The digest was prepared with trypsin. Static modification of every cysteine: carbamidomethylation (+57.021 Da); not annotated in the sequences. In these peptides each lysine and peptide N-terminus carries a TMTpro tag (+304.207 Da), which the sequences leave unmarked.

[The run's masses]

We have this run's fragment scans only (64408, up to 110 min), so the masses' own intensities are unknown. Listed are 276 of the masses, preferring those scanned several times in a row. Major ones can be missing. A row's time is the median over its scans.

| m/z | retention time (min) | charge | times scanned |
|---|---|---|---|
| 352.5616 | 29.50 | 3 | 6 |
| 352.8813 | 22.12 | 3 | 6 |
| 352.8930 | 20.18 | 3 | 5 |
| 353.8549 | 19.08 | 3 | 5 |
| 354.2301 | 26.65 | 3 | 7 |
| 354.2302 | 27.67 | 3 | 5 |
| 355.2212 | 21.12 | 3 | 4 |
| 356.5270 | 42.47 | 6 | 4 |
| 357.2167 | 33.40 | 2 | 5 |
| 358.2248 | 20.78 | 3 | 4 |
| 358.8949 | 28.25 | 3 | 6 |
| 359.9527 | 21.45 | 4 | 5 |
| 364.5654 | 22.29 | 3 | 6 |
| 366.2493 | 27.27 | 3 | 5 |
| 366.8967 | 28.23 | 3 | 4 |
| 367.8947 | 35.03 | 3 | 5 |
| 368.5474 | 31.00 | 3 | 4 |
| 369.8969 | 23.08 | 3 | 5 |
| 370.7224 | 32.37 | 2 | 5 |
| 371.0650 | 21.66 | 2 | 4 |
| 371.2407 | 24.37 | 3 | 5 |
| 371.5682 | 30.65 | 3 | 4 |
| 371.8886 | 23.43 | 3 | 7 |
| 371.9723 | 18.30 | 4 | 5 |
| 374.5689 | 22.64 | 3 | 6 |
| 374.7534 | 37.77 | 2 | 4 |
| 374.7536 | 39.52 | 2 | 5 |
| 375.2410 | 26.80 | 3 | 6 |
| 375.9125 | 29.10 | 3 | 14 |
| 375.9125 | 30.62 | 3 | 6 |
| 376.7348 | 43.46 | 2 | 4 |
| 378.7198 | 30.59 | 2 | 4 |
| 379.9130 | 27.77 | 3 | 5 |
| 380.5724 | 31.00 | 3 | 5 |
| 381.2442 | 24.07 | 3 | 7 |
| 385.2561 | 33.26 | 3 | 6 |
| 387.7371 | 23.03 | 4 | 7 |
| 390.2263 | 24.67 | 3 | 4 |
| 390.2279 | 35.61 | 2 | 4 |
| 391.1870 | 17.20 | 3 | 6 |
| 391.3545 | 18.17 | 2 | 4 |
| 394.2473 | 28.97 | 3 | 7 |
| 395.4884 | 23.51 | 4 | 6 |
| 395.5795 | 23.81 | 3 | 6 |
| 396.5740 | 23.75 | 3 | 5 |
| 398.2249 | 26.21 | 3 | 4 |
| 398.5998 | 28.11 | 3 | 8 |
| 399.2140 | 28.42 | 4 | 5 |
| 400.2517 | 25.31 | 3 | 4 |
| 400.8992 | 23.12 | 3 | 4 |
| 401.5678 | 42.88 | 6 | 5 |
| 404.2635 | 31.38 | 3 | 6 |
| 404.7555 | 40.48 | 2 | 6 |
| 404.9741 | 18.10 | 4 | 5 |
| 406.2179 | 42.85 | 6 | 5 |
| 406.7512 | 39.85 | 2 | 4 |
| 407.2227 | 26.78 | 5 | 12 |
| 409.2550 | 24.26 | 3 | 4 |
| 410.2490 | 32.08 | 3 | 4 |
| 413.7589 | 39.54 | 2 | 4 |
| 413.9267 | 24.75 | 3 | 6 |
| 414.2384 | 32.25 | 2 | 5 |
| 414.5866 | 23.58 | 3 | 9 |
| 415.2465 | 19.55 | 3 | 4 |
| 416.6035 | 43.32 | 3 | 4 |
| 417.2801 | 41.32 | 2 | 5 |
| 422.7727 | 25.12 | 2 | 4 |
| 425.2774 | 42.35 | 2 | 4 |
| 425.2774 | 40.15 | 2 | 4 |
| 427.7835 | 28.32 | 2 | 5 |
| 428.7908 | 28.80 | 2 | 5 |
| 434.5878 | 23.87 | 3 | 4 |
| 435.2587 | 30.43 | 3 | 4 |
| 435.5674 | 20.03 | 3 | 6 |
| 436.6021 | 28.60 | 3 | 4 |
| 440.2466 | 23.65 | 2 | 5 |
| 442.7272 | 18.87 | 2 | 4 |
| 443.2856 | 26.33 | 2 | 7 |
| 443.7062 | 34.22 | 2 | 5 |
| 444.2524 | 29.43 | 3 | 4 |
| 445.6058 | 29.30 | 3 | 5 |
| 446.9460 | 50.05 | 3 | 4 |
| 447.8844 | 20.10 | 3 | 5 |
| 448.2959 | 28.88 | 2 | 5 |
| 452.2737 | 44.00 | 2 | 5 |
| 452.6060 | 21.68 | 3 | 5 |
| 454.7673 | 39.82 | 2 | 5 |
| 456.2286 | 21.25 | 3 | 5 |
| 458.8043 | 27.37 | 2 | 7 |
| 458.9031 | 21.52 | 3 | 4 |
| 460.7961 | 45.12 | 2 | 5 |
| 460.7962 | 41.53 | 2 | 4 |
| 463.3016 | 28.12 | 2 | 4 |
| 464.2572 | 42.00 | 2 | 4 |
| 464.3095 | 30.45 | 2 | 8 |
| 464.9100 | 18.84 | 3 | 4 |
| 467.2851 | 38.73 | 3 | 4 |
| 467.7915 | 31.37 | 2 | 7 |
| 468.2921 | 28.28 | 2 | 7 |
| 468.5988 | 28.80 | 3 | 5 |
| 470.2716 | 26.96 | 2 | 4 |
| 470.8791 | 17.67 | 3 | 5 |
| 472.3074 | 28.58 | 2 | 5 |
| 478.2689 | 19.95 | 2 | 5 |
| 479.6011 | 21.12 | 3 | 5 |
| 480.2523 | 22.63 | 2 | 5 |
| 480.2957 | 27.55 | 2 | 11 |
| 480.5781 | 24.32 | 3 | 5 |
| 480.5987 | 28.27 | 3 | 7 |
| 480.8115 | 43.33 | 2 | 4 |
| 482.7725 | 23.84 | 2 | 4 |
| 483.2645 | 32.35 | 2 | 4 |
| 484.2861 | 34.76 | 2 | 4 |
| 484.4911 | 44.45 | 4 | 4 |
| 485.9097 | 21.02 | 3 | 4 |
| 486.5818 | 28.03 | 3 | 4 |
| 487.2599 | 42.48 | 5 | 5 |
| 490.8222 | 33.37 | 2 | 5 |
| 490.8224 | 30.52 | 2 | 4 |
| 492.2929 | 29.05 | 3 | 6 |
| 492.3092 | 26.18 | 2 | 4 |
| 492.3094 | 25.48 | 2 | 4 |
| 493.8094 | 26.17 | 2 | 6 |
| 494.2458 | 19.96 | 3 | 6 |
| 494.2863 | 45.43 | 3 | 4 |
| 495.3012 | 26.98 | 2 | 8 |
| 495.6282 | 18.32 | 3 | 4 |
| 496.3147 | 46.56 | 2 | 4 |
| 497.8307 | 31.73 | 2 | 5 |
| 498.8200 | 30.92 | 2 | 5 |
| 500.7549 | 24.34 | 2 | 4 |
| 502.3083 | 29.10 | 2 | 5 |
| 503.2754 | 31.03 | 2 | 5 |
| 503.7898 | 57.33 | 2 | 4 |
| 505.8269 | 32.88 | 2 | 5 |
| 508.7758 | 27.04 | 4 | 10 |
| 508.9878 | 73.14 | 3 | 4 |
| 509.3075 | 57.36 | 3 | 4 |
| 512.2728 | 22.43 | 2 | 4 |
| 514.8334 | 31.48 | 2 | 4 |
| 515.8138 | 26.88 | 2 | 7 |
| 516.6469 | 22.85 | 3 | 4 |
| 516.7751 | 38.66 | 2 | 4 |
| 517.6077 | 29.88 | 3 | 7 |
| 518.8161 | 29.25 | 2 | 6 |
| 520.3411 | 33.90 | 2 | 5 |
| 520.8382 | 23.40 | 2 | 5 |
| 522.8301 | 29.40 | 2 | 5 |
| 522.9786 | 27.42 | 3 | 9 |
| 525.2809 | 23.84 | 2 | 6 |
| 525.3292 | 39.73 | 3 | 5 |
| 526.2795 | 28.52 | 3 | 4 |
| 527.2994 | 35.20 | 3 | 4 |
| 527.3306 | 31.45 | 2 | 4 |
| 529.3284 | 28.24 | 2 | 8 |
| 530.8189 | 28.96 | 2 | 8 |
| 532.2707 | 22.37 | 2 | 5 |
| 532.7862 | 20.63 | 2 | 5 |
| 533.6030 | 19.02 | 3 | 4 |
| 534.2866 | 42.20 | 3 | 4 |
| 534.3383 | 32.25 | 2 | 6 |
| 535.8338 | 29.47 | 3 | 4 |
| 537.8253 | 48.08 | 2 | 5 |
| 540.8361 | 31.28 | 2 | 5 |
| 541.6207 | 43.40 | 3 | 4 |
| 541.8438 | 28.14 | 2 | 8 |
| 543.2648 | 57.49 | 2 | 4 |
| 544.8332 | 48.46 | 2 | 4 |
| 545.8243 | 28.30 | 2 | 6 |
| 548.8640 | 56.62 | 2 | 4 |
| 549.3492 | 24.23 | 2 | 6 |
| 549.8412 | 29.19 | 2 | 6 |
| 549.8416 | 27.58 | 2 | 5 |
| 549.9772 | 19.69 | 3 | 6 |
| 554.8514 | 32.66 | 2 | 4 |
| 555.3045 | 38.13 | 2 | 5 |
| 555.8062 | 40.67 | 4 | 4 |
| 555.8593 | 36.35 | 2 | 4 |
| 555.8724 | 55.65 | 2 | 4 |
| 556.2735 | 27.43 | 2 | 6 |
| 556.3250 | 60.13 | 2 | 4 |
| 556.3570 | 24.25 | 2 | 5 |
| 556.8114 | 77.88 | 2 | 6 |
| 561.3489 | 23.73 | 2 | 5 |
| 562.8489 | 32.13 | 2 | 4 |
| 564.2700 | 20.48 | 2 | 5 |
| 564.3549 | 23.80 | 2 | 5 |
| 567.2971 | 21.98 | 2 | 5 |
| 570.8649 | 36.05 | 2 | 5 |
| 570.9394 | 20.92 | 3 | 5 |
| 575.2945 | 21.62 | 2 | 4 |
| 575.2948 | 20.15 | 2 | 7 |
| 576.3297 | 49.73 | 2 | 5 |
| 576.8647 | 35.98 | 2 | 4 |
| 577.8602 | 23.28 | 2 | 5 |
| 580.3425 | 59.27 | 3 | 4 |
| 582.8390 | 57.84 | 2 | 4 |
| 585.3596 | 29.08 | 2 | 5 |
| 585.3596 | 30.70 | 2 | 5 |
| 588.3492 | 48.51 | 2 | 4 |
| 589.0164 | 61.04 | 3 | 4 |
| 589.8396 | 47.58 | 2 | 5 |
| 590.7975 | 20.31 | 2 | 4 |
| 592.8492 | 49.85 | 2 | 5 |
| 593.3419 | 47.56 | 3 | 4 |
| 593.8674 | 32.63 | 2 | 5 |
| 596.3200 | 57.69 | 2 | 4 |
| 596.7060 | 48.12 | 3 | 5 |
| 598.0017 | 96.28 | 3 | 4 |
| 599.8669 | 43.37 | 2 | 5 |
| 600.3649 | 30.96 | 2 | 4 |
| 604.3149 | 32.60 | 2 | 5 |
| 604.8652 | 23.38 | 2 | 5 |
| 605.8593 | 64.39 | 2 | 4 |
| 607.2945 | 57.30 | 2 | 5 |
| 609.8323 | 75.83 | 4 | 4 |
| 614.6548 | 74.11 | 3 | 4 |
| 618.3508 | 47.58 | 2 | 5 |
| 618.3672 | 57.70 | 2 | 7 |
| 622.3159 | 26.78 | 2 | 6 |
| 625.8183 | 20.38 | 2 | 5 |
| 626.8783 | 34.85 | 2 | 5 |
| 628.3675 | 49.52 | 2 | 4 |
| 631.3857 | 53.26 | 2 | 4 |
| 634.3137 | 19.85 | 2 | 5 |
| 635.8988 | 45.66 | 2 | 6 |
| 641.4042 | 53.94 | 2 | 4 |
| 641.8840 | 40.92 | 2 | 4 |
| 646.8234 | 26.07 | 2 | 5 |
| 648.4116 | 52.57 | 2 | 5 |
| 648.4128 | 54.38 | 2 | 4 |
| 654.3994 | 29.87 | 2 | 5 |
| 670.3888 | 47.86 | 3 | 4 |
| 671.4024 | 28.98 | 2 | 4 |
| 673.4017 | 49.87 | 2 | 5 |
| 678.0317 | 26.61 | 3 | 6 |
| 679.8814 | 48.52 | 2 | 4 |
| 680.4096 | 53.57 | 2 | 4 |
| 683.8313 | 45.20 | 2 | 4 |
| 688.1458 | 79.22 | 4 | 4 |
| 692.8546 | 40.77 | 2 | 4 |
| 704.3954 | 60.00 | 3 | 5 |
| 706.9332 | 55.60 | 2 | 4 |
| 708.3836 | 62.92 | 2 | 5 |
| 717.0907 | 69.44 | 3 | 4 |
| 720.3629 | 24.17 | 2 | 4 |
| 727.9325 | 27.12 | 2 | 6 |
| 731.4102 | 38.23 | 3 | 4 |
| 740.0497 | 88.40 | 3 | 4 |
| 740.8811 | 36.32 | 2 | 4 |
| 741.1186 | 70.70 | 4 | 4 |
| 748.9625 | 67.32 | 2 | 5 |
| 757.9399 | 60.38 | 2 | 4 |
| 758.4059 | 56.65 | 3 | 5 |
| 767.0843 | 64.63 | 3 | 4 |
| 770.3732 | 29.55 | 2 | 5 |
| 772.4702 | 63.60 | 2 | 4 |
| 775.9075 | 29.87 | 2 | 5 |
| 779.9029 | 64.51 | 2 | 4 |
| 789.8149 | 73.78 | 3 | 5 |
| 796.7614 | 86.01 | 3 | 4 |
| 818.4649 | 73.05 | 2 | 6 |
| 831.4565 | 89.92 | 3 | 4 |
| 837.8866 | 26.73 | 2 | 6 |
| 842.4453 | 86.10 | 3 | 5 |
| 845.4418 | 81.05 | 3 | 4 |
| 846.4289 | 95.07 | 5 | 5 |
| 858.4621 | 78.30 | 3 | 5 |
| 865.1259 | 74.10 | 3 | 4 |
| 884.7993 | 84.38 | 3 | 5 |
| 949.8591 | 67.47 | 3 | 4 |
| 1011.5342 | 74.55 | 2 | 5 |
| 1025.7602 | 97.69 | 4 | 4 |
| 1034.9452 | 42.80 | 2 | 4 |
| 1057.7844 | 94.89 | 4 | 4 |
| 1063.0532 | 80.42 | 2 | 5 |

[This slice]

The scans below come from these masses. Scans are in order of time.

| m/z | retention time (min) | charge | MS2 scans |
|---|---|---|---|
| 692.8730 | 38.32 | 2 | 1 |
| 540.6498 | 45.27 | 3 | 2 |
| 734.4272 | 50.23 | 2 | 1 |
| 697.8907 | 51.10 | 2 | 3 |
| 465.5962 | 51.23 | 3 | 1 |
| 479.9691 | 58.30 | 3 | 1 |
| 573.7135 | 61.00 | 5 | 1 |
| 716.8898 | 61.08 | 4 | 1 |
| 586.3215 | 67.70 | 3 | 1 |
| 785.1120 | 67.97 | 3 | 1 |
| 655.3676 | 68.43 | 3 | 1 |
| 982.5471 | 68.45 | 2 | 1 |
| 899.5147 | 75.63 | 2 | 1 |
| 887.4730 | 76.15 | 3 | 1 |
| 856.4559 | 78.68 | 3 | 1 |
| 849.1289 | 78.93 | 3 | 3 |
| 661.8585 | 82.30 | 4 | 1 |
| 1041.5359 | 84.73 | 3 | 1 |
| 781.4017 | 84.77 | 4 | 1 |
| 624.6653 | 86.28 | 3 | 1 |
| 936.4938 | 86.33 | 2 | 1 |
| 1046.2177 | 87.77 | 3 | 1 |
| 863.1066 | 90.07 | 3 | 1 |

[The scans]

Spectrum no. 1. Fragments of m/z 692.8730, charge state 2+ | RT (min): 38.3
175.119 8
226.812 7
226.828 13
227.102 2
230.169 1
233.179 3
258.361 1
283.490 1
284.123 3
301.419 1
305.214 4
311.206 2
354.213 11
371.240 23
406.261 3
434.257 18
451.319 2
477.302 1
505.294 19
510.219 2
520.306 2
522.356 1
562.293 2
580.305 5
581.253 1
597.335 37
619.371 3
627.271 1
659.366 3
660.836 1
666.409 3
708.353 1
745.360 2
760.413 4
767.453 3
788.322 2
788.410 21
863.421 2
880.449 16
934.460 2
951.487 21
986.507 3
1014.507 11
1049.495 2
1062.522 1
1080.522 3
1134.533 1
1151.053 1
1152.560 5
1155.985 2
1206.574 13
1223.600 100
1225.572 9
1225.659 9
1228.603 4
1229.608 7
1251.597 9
Proposed sequence: EAPGQ(deam)PEPVR, 99%
Fragment annotation: 175.12 is y1, 371.24 is y3, 597.34 is y5, 880.45 is y8, 951.49 is y9, 434.26 is b1, 505.29 is b2, 659.37 is b4, 788.41 is b5, 1014.51 is b7, 354.21 is y3-NH3, 580.31 is y5-NH3, 863.42 is y8-NH3, 934.46 is y9-NH3, 406.26 is a1, 477.30 is a2, 760.41 is a5, 986.51 is a7, 227.10 is int(Q(deam)P), 284.12 is int(PGQ(deam)), 510.22 is int(PGQ(deam)PE), 305.21 is cleaved tag

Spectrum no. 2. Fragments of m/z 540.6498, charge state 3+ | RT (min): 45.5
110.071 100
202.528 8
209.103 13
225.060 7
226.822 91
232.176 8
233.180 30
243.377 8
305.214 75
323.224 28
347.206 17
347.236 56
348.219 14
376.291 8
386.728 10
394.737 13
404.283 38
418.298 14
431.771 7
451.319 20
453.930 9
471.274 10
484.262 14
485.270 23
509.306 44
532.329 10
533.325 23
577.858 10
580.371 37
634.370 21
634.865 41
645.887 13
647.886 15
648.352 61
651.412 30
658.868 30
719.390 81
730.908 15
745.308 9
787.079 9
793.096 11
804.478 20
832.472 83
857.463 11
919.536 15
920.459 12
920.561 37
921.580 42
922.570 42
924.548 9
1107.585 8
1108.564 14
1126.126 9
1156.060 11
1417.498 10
Proposed sequence: NSAAIAHAEK, 90%
Fragment annotation: 451.32 is y1, 580.37 is y2, 651.41 is y3, 394.74 is y4++, 648.35 is b4, 832.47 is b6, 485.27 is b7++, 634.37 is y3-NH3, 110.07 is Imm-H, 305.21 is cleaved tag

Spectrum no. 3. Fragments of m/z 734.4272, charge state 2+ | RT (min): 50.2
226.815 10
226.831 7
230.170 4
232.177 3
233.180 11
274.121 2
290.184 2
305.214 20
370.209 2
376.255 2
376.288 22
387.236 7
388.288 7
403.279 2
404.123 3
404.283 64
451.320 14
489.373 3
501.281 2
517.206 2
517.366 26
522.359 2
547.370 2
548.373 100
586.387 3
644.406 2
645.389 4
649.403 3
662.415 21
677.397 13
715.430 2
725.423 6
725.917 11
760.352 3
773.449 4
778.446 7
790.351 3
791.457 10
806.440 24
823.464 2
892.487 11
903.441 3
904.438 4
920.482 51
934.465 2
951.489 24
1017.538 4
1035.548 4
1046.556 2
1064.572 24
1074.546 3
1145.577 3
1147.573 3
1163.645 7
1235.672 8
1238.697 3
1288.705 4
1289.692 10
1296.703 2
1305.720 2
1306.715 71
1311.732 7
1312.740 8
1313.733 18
Proposed sequence: VICENPK, 99%
Fragment annotation: 451.32 is y1, 548.37 is y2, 662.42 is y3, 791.46 is y4, 951.49 is y5, 1064.57 is y6, 404.28 is b1, 517.37 is b2, 677.40 is b3, 806.44 is b4, 920.48 is b5, 1017.54 is b6, 644.41 is y3-H2O, 645.39 is y3-NH3, 773.45 is y4-H2O, 934.47 is y5-NH3, 1046.56 is y6-H2O, 376.29 is a1, 489.37 is a2, 649.40 is a3, 778.45 is a4, 892.49 is a5, 725.42 is parent-H2O++, 725.92 is parent-NH3++, 274.12 is int(IC), 404.12 is int(CEN), 517.21 is int(ICEN), 305.21 is cleaved tag

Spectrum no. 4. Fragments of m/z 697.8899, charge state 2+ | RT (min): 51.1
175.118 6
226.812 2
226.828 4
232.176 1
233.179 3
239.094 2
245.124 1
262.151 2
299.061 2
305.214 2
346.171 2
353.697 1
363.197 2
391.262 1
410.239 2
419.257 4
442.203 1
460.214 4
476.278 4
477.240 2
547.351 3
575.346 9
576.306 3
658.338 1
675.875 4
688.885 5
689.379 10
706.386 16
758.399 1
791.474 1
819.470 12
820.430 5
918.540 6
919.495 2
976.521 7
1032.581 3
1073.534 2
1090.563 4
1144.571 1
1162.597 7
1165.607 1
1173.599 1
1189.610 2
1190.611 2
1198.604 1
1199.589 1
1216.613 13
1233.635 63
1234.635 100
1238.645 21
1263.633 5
Proposed sequence: NGVMIVNTSR, 99%
Fragment annotation: 175.12 is y1, 262.15 is y2, 363.20 is y3, 477.24 is y4, 576.31 is y5, 820.43 is y7, 919.50 is y8, 976.52 is y9, 419.26 is b1, 476.28 is b2, 575.35 is b3, 706.39 is b4, 819.47 is b5, 918.54 is b6, 1032.58 is b7, 245.12 is y2-NH3, 346.17 is y3-NH3, 460.21 is y4-NH3, 391.26 is a1, 547.35 is a3, 791.47 is a5, 688.89 is parent-H2O++, 689.38 is parent-NH3++, 305.21 is cleaved tag

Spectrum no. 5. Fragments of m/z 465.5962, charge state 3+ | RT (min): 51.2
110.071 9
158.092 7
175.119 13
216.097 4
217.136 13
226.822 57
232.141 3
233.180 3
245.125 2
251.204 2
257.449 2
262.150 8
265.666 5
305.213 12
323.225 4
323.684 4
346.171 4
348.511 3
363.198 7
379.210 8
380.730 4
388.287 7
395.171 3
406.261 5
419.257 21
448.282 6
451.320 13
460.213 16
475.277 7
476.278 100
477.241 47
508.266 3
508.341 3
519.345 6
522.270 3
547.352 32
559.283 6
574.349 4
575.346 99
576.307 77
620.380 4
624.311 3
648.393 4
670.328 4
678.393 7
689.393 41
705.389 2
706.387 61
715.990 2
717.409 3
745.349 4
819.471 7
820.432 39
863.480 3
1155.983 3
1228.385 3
Same neutral mass as scan 4, at another charge and at about the same time. Recurring here: that scan's b4, b5, y1, y2, y3, y4, y5 and y7.
Proposed sequence: NGVMIVNTSR, 99%
Fragment annotation: 175.12 is y1, 262.15 is y2, 363.20 is y3, 477.24 is y4, 576.31 is y5, 689.39 is y6, 820.43 is y7, 419.26 is b1, 476.28 is b2, 575.35 is b3, 706.39 is b4, 819.47 is b5, 158.09 is y1-NH3, 245.13 is y2-NH3, 346.17 is y3-NH3, 460.21 is y4-NH3, 559.28 is y5-NH3, 448.28 is a2, 547.35 is a3, 678.39 is a4, 216.10 is int(NT), 305.21 is cleaved tag

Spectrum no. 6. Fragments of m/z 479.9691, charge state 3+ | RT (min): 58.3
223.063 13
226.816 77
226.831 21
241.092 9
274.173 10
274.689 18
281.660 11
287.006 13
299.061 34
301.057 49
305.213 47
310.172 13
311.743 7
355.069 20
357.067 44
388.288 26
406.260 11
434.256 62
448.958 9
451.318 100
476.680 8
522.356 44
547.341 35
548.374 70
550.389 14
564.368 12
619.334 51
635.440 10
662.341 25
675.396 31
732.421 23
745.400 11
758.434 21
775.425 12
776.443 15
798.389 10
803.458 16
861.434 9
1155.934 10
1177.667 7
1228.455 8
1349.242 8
Proposed sequence: EQGLALAK, 99%
Fragment annotation: 451.32 is y1, 522.36 is y2, 635.44 is y3, 434.26 is b1, 619.33 is b3, 732.42 is b4, 803.46 is b5, 406.26 is a1, 305.21 is cleaved tag

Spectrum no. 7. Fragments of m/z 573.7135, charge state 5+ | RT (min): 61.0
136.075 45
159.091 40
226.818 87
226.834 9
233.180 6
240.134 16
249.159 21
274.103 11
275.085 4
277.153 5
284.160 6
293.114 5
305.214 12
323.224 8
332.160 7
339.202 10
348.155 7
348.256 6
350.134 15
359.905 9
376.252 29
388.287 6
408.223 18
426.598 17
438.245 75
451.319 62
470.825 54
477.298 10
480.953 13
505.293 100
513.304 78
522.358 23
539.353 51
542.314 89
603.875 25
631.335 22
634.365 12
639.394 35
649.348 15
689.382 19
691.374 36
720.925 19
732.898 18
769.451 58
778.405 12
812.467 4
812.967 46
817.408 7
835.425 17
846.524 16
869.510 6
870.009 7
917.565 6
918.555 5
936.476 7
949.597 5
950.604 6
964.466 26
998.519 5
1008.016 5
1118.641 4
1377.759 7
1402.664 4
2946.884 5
Proposed sequence: AEWSGEYISPYAEHGKK, 99%
Fragment annotation: 451.32 is y1, 470.83 is y3++, 539.35 is y4++, 359.91 is y4+++, 603.88 is y5++, 639.39 is y6++, 426.60 is y6+++, 720.93 is y7++, 480.95 is y7+++, 769.45 is y8++, 513.30 is y8+++, 812.97 is y9++, 542.31 is y9+++, 869.51 is y10++, 634.37 is y11+++, 376.25 is b1, 505.29 is b2, 691.37 is b3, 778.41 is b4, 835.43 is b5, 964.47 is b6, 817.41 is b5-H2O, 348.26 is a1, 477.30 is a2, 936.48 is a6, 249.16 is int(YI-CO), 274.10 is int(SGE), 277.15 is int(YI), 293.11 is int(EY), 332.16 is int(PYA), 348.16 is int(SPY), 350.13 is int(GEY), 136.08 is Imm-Y, 159.09 is Imm-W, 305.21 is cleaved tag, 870.01 is y10++ isotope

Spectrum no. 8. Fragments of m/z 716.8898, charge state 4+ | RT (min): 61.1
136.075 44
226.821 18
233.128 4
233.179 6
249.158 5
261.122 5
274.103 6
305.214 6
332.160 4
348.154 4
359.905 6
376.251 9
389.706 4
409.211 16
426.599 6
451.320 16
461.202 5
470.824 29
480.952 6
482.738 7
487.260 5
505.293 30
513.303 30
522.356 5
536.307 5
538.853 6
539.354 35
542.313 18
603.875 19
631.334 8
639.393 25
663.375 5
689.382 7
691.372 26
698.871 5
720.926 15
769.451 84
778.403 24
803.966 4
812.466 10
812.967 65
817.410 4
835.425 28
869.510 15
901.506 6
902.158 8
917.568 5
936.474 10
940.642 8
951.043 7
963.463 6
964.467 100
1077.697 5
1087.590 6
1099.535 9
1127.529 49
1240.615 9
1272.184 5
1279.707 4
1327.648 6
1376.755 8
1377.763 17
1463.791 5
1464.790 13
Same neutral mass as scan 7, in a different charge state and at about the same time. Recurring here: scan 7's y6+++, y7++, y7+++, y8++, y8+++, y9++, y9+++ and y10++.
Proposed sequence: AEWSGEYISPYAEHGKK, 99%
Fragment annotation: 451.32 is y1, 940.64 is y3, 470.82 is y3++, 1077.70 is y4, 539.35 is y4++, 359.91 is y4+++, 603.88 is y5++, 639.39 is y6++, 426.60 is y6+++, 720.93 is y7++, 480.95 is y7+++, 769.45 is y8++, 513.30 is y8+++, 812.97 is y9++, 542.31 is y9+++, 869.51 is y10++, 951.04 is y11++, 1087.59 is y14++, 376.25 is b1, 505.29 is b2, 691.37 is b3, 778.40 is b4, 835.43 is b5, 964.47 is b6, 1127.53 is b7, 1240.62 is b8, 1327.65 is b9, 803.97 is y9-H2O++, 817.41 is b5-H2O, 663.38 is a3, 936.47 is a6, 1099.54 is a7, 233.13 is int(PY-CO), 261.12 is int(PY), 274.10 is int(SGE), 332.16 is int(PYA), 348.15 is int(SPY), 461.20 is int(PYAE), 136.08 is Imm-Y, 305.21 is cleaved tag

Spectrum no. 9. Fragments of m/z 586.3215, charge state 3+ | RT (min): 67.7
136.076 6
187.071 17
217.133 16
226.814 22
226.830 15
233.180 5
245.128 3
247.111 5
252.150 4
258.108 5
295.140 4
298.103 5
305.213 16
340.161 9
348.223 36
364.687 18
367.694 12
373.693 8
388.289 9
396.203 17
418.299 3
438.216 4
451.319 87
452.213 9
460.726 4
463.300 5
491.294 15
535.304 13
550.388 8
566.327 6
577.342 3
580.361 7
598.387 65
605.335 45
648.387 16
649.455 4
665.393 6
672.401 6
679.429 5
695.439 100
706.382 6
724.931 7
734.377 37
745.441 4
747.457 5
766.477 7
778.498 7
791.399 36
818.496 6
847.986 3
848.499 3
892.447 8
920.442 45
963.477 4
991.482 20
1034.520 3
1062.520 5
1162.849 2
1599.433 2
Proposed sequence: WNEGEAAPFK, 99%
Fragment annotation: 451.32 is y1, 598.39 is y2, 695.44 is y3, 348.22 is y3++, 766.48 is y4, 491.29 is b1, 605.34 is b2, 734.38 is b3, 791.40 is b4, 920.44 is b5, 991.48 is b6, 1062.52 is b7, 463.30 is a1, 577.34 is a2, 706.38 is a3, 892.45 is a5, 963.48 is a6, 1034.52 is a7, 187.07 is int(EG), 217.13 is int(PF-CO), 245.13 is int(PF), 258.11 is int(GEA), 305.21 is cleaved tag

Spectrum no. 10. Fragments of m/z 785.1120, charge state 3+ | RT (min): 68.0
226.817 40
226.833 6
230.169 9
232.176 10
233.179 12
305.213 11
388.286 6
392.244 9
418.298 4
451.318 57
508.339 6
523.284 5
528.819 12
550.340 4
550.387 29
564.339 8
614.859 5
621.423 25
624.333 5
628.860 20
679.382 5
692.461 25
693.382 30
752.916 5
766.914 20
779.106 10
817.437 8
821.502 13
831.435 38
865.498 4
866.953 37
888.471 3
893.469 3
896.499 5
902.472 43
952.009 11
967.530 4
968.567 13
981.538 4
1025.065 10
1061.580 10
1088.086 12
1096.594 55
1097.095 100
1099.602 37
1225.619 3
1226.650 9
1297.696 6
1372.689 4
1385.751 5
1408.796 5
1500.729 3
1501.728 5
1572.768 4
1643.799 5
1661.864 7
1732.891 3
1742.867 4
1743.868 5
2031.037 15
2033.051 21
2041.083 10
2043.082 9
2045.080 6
Proposed sequence: SMTKAEEFEAAVK, 99%
Fragment annotation: 451.32 is y1, 550.39 is y2, 621.42 is y3, 692.46 is y4, 821.50 is y5, 968.57 is y6, 1226.65 is y8, 1297.70 is y9, 865.50 is y10++, 981.54 is y12++, 392.24 is b1, 523.28 is b2, 624.33 is b3, 528.82 is b4++, 564.34 is b5++, 628.86 is b6++, 1385.75 is b7, 693.38 is b7++, 766.91 is b8++, 1661.86 is b9, 831.44 is b9++, 1732.89 is b10, 866.95 is b10++, 902.47 is b11++, 952.01 is b12++, 893.47 is b11-H2O++, 779.11 is parent-H2O+++, 305.21 is cleaved tag

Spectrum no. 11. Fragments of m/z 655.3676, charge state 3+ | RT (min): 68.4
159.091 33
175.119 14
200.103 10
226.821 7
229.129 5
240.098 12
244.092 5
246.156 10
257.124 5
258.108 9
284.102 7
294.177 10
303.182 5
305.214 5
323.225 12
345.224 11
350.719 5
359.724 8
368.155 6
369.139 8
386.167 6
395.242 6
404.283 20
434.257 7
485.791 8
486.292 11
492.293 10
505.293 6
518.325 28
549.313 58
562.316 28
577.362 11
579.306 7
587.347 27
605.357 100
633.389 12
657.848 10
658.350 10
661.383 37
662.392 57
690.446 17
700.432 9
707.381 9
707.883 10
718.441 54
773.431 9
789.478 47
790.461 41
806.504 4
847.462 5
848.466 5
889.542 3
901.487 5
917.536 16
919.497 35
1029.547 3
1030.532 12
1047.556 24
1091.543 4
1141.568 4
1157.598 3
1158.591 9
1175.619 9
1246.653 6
Proposed sequence: VNSLAQQEQLGFVAR, 99%
Fragment annotation: 175.12 is y1, 246.16 is y2, 345.22 is y3, 492.29 is y4, 549.31 is y5, 662.39 is y6, 790.46 is y7, 919.50 is y8, 1047.56 is y9, 1175.62 is y10, 1246.65 is y11, 404.28 is b1, 518.33 is b2, 605.36 is b3, 718.44 is b4, 789.48 is b5, 917.54 is b6, 229.13 is y2-NH3, 773.43 is y7-NH3, 901.49 is y8-H2O, 1029.55 is y9-H2O, 1030.53 is y9-NH3, 1158.59 is y10-NH3, 579.31 is y10-H2O++, 587.35 is b3-H2O, 700.43 is b4-H2O, 577.36 is a3, 690.45 is a4, 889.54 is a6, 200.10 is int(AQ), 240.10 is int(QE-H2O), 257.12 is int(QQ), 258.11 is int(QE), 368.16 is int(QQE-H2O), 386.17 is int(QQE), 305.21 is cleaved tag

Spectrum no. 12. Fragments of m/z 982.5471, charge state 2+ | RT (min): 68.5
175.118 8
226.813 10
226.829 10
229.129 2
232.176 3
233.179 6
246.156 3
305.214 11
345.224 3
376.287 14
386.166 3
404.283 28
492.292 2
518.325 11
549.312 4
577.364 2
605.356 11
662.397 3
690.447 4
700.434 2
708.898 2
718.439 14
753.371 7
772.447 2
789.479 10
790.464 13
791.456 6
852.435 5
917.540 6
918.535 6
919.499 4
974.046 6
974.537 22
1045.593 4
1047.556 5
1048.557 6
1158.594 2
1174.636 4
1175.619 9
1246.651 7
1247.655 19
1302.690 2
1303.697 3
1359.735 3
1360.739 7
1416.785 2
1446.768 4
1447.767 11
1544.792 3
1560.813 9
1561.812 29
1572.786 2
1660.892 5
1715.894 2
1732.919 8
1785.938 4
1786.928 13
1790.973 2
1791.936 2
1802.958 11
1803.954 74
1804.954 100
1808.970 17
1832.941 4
Same neutral mass as scan 11, in a different charge state and at about the same time. Shared peaks include scan 11's y3, y4, y5, y6, y8, y9, y10 and y11.
Proposed sequence: VNSLAQQEQLGFVAR, 99%
Fragment annotation: 175.12 is y1, 246.16 is y2, 345.22 is y3, 492.29 is y4, 549.31 is y5, 662.40 is y6, 919.50 is y8, 1047.56 is y9, 1175.62 is y10, 1246.65 is y11, 1359.74 is y12, 1446.77 is y13, 1560.81 is y14, 404.28 is b1, 518.33 is b2, 605.36 is b3, 718.44 is b4, 789.48 is b5, 917.54 is b6, 1045.59 is b7, 1174.64 is b8, 1302.69 is b9, 229.13 is y2-NH3, 1158.59 is y10-NH3, 700.43 is b4-H2O, 772.45 is b5-NH3, 376.29 is a1, 577.36 is a3, 690.45 is a4, 386.17 is int(QQE), 305.21 is cleaved tag, 1048.56 is y9 isotope, 1303.70 is b9 isotope

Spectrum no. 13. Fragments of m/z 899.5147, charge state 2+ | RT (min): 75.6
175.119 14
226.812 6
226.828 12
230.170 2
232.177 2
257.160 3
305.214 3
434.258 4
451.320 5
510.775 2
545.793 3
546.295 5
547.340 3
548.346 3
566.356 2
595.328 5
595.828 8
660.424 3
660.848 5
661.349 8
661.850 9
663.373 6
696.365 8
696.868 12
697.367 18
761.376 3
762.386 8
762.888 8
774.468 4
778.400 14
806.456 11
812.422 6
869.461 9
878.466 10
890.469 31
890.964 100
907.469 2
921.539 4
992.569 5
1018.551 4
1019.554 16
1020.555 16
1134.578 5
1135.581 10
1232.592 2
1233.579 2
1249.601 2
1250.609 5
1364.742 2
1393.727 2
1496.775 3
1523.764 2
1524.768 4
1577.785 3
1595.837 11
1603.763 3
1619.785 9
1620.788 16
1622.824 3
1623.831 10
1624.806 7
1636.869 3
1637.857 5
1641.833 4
Proposed sequence: EILNFAPEEK, 90%
Fragment annotation: 451.32 is y1, 806.46 is y4, 434.26 is b1, 547.34 is b2, 660.42 is b3, 774.47 is b4, 921.54 is b5, 992.57 is b6, 305.21 is cleaved tag

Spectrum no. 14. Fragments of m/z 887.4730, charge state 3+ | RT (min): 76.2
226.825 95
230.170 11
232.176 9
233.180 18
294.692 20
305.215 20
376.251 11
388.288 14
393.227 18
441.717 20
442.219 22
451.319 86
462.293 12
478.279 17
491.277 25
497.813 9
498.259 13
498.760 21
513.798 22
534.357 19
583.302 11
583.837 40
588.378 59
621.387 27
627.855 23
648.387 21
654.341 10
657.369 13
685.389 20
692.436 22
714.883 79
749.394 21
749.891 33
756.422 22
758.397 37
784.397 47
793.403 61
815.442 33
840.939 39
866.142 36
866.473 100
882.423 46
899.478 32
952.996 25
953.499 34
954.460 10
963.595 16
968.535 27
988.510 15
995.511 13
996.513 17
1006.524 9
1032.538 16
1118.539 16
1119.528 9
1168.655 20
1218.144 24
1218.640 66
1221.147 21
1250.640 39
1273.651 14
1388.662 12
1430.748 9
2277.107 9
Proposed sequence: ADKAGDFDSLFEASM(ox)K, 99%
Fragment annotation: 451.32 is y1, 685.39 is y3, 756.42 is y4, 1032.54 is y6, 376.25 is b1, 491.28 is b2, 462.29 is b3++, 497.81 is b4++, 583.84 is b6++, 657.37 is b7++, 714.88 is b8++, 758.40 is b9++, 953.00 is b12++, 988.51 is b13++, 534.36 is y2-CH4SO, 621.39 is y3-CH4SO, 968.54 is y6-CH4SO, 1168.66 is y8-CH4SO, 1430.75 is y10-CH4SO, 749.39 is b9-H2O++, 749.89 is b9-NH3++, 866.14 is parent-CH4SO+++, 305.22 is cleaved tag, 866.47 is parent-CH4SO+++ isotope, 953.50 is b12++ isotope
Looks chimeric with: YDANNIYLAAQYTQTYNATR [z=3] - 583.30 is b2, 654.34 is b3, 882.42 is b5, 954.46 is y8, 995.51 is b6

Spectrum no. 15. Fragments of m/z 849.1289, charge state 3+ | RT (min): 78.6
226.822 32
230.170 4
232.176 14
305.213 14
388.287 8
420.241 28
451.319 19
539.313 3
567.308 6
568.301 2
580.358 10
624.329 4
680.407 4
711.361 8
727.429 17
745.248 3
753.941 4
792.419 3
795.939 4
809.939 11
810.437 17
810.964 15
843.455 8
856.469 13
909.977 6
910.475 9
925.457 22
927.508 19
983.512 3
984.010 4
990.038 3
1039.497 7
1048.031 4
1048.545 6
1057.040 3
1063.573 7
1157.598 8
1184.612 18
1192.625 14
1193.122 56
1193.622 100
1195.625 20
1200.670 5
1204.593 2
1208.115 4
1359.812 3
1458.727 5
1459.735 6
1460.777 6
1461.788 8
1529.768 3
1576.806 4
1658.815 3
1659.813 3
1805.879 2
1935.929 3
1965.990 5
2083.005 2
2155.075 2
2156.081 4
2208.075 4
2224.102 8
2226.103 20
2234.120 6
Proposed sequence: DFGSVDNFKAEFEK, 99%
Fragment annotation: 451.32 is y1, 580.36 is y2, 727.43 is y3, 856.47 is y4, 927.51 is y5, 1359.81 is y6, 680.41 is y6++, 753.94 is y7++, 810.96 is y8++, 990.04 is y12++, 1063.57 is y13++, 420.24 is b1, 567.31 is b2, 624.33 is b3, 711.36 is b4, 810.44 is b5, 925.46 is b6, 1039.50 is b7, 809.94 is b9++, 909.98 is b11++, 983.51 is b12++, 1048.03 is b13++, 910.48 is y5-NH3, 792.42 is b5-H2O, 539.31 is a2, 843.46 is parent-NH3+++, 305.21 is cleaved tag, 984.01 is b12++ isotope

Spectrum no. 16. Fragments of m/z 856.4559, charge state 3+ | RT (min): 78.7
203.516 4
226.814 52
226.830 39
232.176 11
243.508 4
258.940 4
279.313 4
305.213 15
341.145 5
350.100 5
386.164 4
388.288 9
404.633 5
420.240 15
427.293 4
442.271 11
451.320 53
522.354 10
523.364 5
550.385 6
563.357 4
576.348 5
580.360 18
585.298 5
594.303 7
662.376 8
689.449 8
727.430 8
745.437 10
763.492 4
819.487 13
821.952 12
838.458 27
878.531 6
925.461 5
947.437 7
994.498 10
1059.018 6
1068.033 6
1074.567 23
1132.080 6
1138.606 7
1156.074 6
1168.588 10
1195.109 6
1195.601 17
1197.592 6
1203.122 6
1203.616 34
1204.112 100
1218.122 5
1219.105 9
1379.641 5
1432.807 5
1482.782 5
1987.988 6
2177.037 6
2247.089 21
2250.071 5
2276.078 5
Proposed sequence: DFGSVDNFKAEFEK and a sodium ion in place of a proton (+21.982 Da), position not fixed by the fragments, 40% / something unlisted, 60%
Fragment annotation: 451.32 is y1, 580.36 is y2, 727.43 is y3, 821.95 is y8++, 1074.57 is y13++, 420.24 is b1, 925.46 is b6, 1987.99 is b12, 994.50 is b12++, 1059.02 is b13++, 305.21 is cleaved tag

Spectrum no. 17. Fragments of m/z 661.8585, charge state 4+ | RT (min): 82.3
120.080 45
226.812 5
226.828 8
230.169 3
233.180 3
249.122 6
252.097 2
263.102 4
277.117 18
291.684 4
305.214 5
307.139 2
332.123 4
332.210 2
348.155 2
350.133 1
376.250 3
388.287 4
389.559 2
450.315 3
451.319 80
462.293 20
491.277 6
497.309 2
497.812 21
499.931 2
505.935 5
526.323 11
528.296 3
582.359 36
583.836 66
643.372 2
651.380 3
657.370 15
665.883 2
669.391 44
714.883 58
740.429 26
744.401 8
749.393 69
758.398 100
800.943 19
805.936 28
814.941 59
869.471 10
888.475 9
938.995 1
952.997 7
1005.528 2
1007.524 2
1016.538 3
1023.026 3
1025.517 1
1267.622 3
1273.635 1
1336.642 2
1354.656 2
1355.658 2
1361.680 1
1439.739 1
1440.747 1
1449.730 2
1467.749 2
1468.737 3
Against scan 14, the neutral mass is about 15.99 Da lighter. Shared peaks include that scan's b3++, b4++, b6++, b7++, b8++, b9++, b12++ and y1. Moved by the same mass: that scan's y3 to 669.39, y4 to 740.43, y6 to 1016.54.
Proposed sequence: ADKAGDFDSLFEASMK, 99%
Fragment annotation: 451.32 is y1, 582.36 is y2, 291.68 is y2++, 669.39 is y3, 740.43 is y4, 869.47 is y5, 1016.54 is y6, 376.25 is b1, 491.28 is b2, 462.29 is b3++, 497.81 is b4++, 526.32 is b5++, 583.84 is b6++, 657.37 is b7++, 714.88 is b8++, 758.40 is b9++, 814.94 is b10++, 888.48 is b11++, 953.00 is b12++, 651.38 is y3-H2O, 749.39 is b9-H2O++, 805.94 is b10-H2O++, 1023.03 is b14-H2O++, 249.12 is int(FE-CO), 263.10 is int(DF), 277.12 is int(FE), 332.12 is int(FDS-H2O), 348.16 is int(FEA), 350.13 is int(FDS), 120.08 is Imm-F, 305.21 is cleaved tag

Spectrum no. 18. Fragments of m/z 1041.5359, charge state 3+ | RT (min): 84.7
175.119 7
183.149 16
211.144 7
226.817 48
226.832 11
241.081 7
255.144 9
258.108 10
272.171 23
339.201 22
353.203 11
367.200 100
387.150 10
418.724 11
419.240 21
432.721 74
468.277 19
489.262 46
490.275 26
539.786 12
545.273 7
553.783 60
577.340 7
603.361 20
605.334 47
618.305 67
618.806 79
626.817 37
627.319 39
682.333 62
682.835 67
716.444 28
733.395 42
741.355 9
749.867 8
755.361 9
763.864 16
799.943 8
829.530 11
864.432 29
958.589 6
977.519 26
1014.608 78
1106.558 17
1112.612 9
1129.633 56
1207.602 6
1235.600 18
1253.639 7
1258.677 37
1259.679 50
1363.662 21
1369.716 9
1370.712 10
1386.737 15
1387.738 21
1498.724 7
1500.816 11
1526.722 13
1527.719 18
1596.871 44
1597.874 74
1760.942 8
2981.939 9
Proposed sequence: YHQMLEEQYPLQEN(deam)GQILLAFPR, 99%
Fragment annotation: 175.12 is y1, 272.17 is y2, 419.24 is y3, 490.28 is y4, 603.36 is y5, 716.44 is y6, 829.53 is y7, 1014.61 is y9, 1129.63 is y10, 1258.68 is y11, 1386.74 is y12, 1596.87 is y14, 468.28 is b1, 605.33 is b2, 733.40 is b3, 367.20 is b3++, 864.43 is b4, 432.72 is b4++, 977.52 is b5, 489.26 is b5++, 1106.56 is b6, 553.78 is b6++, 1235.60 is b7, 618.31 is b7++, 1363.66 is b8, 682.33 is b8++, 1526.72 is b9, 763.86 is b9++, 255.14 is y2-NH3, 1112.61 is y10-NH3, 1369.72 is y12-NH3, 545.27 is b6-NH3++, 577.34 is a2, 1207.60 is a7, 1498.72 is a9, 183.15 is int(PL-CO), 211.14 is int(PL), 258.11 is int(EQ), 339.20 is int(PLQ), 387.15 is int(EEQ), 618.81 is b7++ isotope, 682.84 is b8++ isotope, 1259.68 is y11 isotope, 1370.71 is y12-NH3 isotope, 1387.74 is y12 isotope, 1527.72 is b9 isotope, 1597.87 is y14 isotope

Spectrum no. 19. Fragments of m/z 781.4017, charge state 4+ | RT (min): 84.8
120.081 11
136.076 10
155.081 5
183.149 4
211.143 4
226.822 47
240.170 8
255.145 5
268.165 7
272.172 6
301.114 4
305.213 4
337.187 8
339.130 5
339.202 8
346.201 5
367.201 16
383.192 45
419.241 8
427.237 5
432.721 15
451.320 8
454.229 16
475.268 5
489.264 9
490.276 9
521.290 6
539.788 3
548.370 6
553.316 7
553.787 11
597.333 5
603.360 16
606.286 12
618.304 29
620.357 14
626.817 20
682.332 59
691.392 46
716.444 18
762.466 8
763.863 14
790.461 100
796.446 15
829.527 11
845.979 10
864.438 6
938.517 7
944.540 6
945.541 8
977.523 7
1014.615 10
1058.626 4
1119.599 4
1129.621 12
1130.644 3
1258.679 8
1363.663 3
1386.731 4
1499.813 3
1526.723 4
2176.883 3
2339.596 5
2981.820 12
The same neutral mass as scan 18, in a different charge state and at about the same time. The peaks in common include that scan's y4, y5, y6, y7, y9, y10, y11 and y12.
Proposed sequence: YHQMLEEQYPLQEN(deam)GQILLAFPR, 98%
Fragment annotation: 272.17 is y2, 419.24 is y3, 490.28 is y4, 603.36 is y5, 716.44 is y6, 829.53 is y7, 1014.62 is y9, 1129.62 is y10, 1258.68 is y11, 1386.73 is y12, 1499.81 is y13, 367.20 is b3++, 864.44 is b4, 432.72 is b4++, 977.52 is b5, 489.26 is b5++, 553.79 is b6++, 618.30 is b7++, 1363.66 is b8, 682.33 is b8++, 1526.72 is b9, 763.86 is b9++, 255.15 is y2-NH3, 301.11 is int(N(deam)GQ), 339.20 is int(PLQ), 120.08 is Imm-F, 136.08 is Imm-Y, 305.21 is cleaved tag

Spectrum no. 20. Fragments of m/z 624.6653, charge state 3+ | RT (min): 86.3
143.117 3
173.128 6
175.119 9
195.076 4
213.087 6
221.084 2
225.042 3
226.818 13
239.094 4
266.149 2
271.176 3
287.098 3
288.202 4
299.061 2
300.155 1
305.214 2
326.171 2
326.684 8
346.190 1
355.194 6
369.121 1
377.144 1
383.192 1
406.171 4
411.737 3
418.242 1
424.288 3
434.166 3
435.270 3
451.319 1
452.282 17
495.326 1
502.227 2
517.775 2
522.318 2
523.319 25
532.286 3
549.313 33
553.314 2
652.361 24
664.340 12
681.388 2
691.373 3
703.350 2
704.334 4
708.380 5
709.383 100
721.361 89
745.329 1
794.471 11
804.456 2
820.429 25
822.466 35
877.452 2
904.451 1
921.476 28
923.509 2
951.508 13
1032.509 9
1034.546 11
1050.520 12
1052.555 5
Proposed sequence: FAEGLETVGDNFLR, 99%
Fragment annotation: 175.12 is y1, 288.20 is y2, 435.27 is y3, 549.31 is y4, 664.34 is y5, 721.36 is y6, 820.43 is y7, 921.48 is y8, 1050.52 is y9, 452.28 is b1, 523.32 is b2, 652.36 is b3, 709.38 is b4, 822.47 is b5, 951.51 is b6, 1052.56 is b7, 271.18 is y2-NH3, 418.24 is y3-NH3, 532.29 is y4-NH3, 703.35 is y6-H2O, 704.33 is y6-NH3, 904.45 is y8-NH3, 1032.51 is y9-H2O, 691.37 is b4-H2O, 804.46 is b5-H2O, 1034.55 is b7-H2O, 424.29 is a1, 495.33 is a2, 681.39 is a4, 794.47 is a5, 923.51 is a6, 287.10 is int(GDN), 300.16 is int(EGL), 377.14 is int(DNF), 434.17 is int(GDNF), 305.21 is cleaved tag

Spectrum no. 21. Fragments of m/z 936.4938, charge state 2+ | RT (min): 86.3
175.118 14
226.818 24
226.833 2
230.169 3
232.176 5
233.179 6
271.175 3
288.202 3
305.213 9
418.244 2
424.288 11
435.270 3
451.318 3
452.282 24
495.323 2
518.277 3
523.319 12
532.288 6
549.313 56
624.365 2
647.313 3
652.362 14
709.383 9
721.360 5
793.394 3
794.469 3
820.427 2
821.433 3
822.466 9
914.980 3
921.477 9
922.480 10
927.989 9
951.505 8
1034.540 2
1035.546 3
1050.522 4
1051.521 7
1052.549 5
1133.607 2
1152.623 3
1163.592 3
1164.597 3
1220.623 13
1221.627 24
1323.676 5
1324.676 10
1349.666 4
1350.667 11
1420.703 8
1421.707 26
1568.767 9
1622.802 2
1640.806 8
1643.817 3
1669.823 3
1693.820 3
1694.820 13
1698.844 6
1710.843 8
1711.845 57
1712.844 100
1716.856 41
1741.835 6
The same neutral mass as scan 20, at another charge and at about the same time. The peaks in common include scan 20's y1, y2, y3, y4, y6, y7, y8 and y9.
Proposed sequence: FAEGLETVGDNFLR, 99%
Fragment annotation: 175.12 is y1, 288.20 is y2, 435.27 is y3, 549.31 is y4, 721.36 is y6, 820.43 is y7, 921.48 is y8, 1050.52 is y9, 1163.59 is y10, 1220.62 is y11, 1349.67 is y12, 1420.70 is y13, 452.28 is b1, 523.32 is b2, 652.36 is b3, 709.38 is b4, 822.47 is b5, 951.51 is b6, 1052.55 is b7, 1323.68 is b10, 271.18 is y2-NH3, 418.24 is y3-NH3, 532.29 is y4-NH3, 647.31 is y5-NH3, 1034.54 is b7-H2O, 1133.61 is b8-H2O, 424.29 is a1, 495.32 is a2, 624.37 is a3, 794.47 is a5, 305.21 is cleaved tag, 922.48 is y8 isotope, 1035.55 is b7-H2O isotope, 1164.60 is y10 isotope

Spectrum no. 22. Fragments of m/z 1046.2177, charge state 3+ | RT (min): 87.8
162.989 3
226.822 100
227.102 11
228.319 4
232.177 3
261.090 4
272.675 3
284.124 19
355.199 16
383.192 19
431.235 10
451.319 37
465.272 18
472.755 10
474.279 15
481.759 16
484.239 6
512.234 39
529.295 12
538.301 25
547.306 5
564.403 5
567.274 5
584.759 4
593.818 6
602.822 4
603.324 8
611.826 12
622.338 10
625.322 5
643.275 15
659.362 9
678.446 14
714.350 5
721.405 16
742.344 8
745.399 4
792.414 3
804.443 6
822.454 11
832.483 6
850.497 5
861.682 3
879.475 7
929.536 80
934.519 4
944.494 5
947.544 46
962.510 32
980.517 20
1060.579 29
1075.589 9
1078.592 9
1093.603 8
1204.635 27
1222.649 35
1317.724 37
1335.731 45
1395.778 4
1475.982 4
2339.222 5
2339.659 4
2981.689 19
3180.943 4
Proposed sequence: unassigned

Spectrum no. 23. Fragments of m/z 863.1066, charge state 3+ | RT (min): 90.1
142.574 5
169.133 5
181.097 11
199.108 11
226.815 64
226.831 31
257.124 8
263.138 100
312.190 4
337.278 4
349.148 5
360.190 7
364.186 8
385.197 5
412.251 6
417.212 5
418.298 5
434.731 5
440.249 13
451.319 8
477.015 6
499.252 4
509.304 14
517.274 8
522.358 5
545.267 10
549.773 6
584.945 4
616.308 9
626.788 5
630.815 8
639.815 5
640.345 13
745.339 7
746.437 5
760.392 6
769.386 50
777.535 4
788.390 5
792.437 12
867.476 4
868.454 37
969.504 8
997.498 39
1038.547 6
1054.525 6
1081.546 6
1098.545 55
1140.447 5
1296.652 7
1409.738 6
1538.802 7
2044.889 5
Proposed sequence: GFMEVETPTLQPVYGGAAATPF, 90%
Fragment annotation: 263.14 is y2, 364.19 is y3, 509.30 is b2, 640.35 is b3, 769.39 is b4, 868.45 is b5, 997.50 is b6, 1098.55 is b7, 1296.65 is b9, 1409.74 is b10, 417.21 is y4-H2O, 616.31 is y7-H2O, 969.50 is a6, 181.10 is int(TP-H2O), 199.11 is int(TP), 257.12 is int(GGAA), 312.19 is int(PTL), 349.15 is int(YGGA), 360.19 is int(PVY), 440.25 is int(PTLQ), 545.27 is int(PVYGGA)

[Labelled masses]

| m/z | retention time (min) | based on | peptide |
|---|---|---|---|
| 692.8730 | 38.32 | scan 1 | EAPGQ(deam)PEPVR |
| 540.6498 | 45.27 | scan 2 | NSAAIAHAEK |
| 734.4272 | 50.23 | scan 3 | VICENPK |
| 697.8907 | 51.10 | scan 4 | NGVMIVNTSR |
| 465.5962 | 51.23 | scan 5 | NGVMIVNTSR |
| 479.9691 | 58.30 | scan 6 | EQGLALAK |
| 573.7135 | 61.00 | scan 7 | AEWSGEYISPYAEHGKK |
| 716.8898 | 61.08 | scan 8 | AEWSGEYISPYAEHGKK |
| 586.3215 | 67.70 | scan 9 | WNEGEAAPFK |
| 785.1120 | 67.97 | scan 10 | SMTKAEEFEAAVK |
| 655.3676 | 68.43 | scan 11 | VNSLAQQEQLGFVAR |
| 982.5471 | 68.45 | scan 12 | VNSLAQQEQLGFVAR |
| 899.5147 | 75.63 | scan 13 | EILNFAPEEK |
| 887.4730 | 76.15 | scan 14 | ADKAGDFDSLFEASM(ox)K |
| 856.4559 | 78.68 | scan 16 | DFGSVDNFKAEFEK, carrying a sodium ion in place of a proton (+21.982 Da) at an undetermined site (only a guess) |
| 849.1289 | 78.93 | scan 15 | DFGSVDNFKAEFEK |
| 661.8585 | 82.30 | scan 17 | ADKAGDFDSLFEASMK |
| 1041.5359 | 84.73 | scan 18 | YHQMLEEQYPLQEN(deam)GQILLAFPR |
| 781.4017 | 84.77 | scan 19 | YHQMLEEQYPLQEN(deam)GQILLAFPR |
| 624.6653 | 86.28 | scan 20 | FAEGLETVGDNFLR |
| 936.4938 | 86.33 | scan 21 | FAEGLETVGDNFLR |
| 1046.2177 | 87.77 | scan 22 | unlabelled |
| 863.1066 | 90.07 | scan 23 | GFMEVETPTLQPVYGGAAATPF |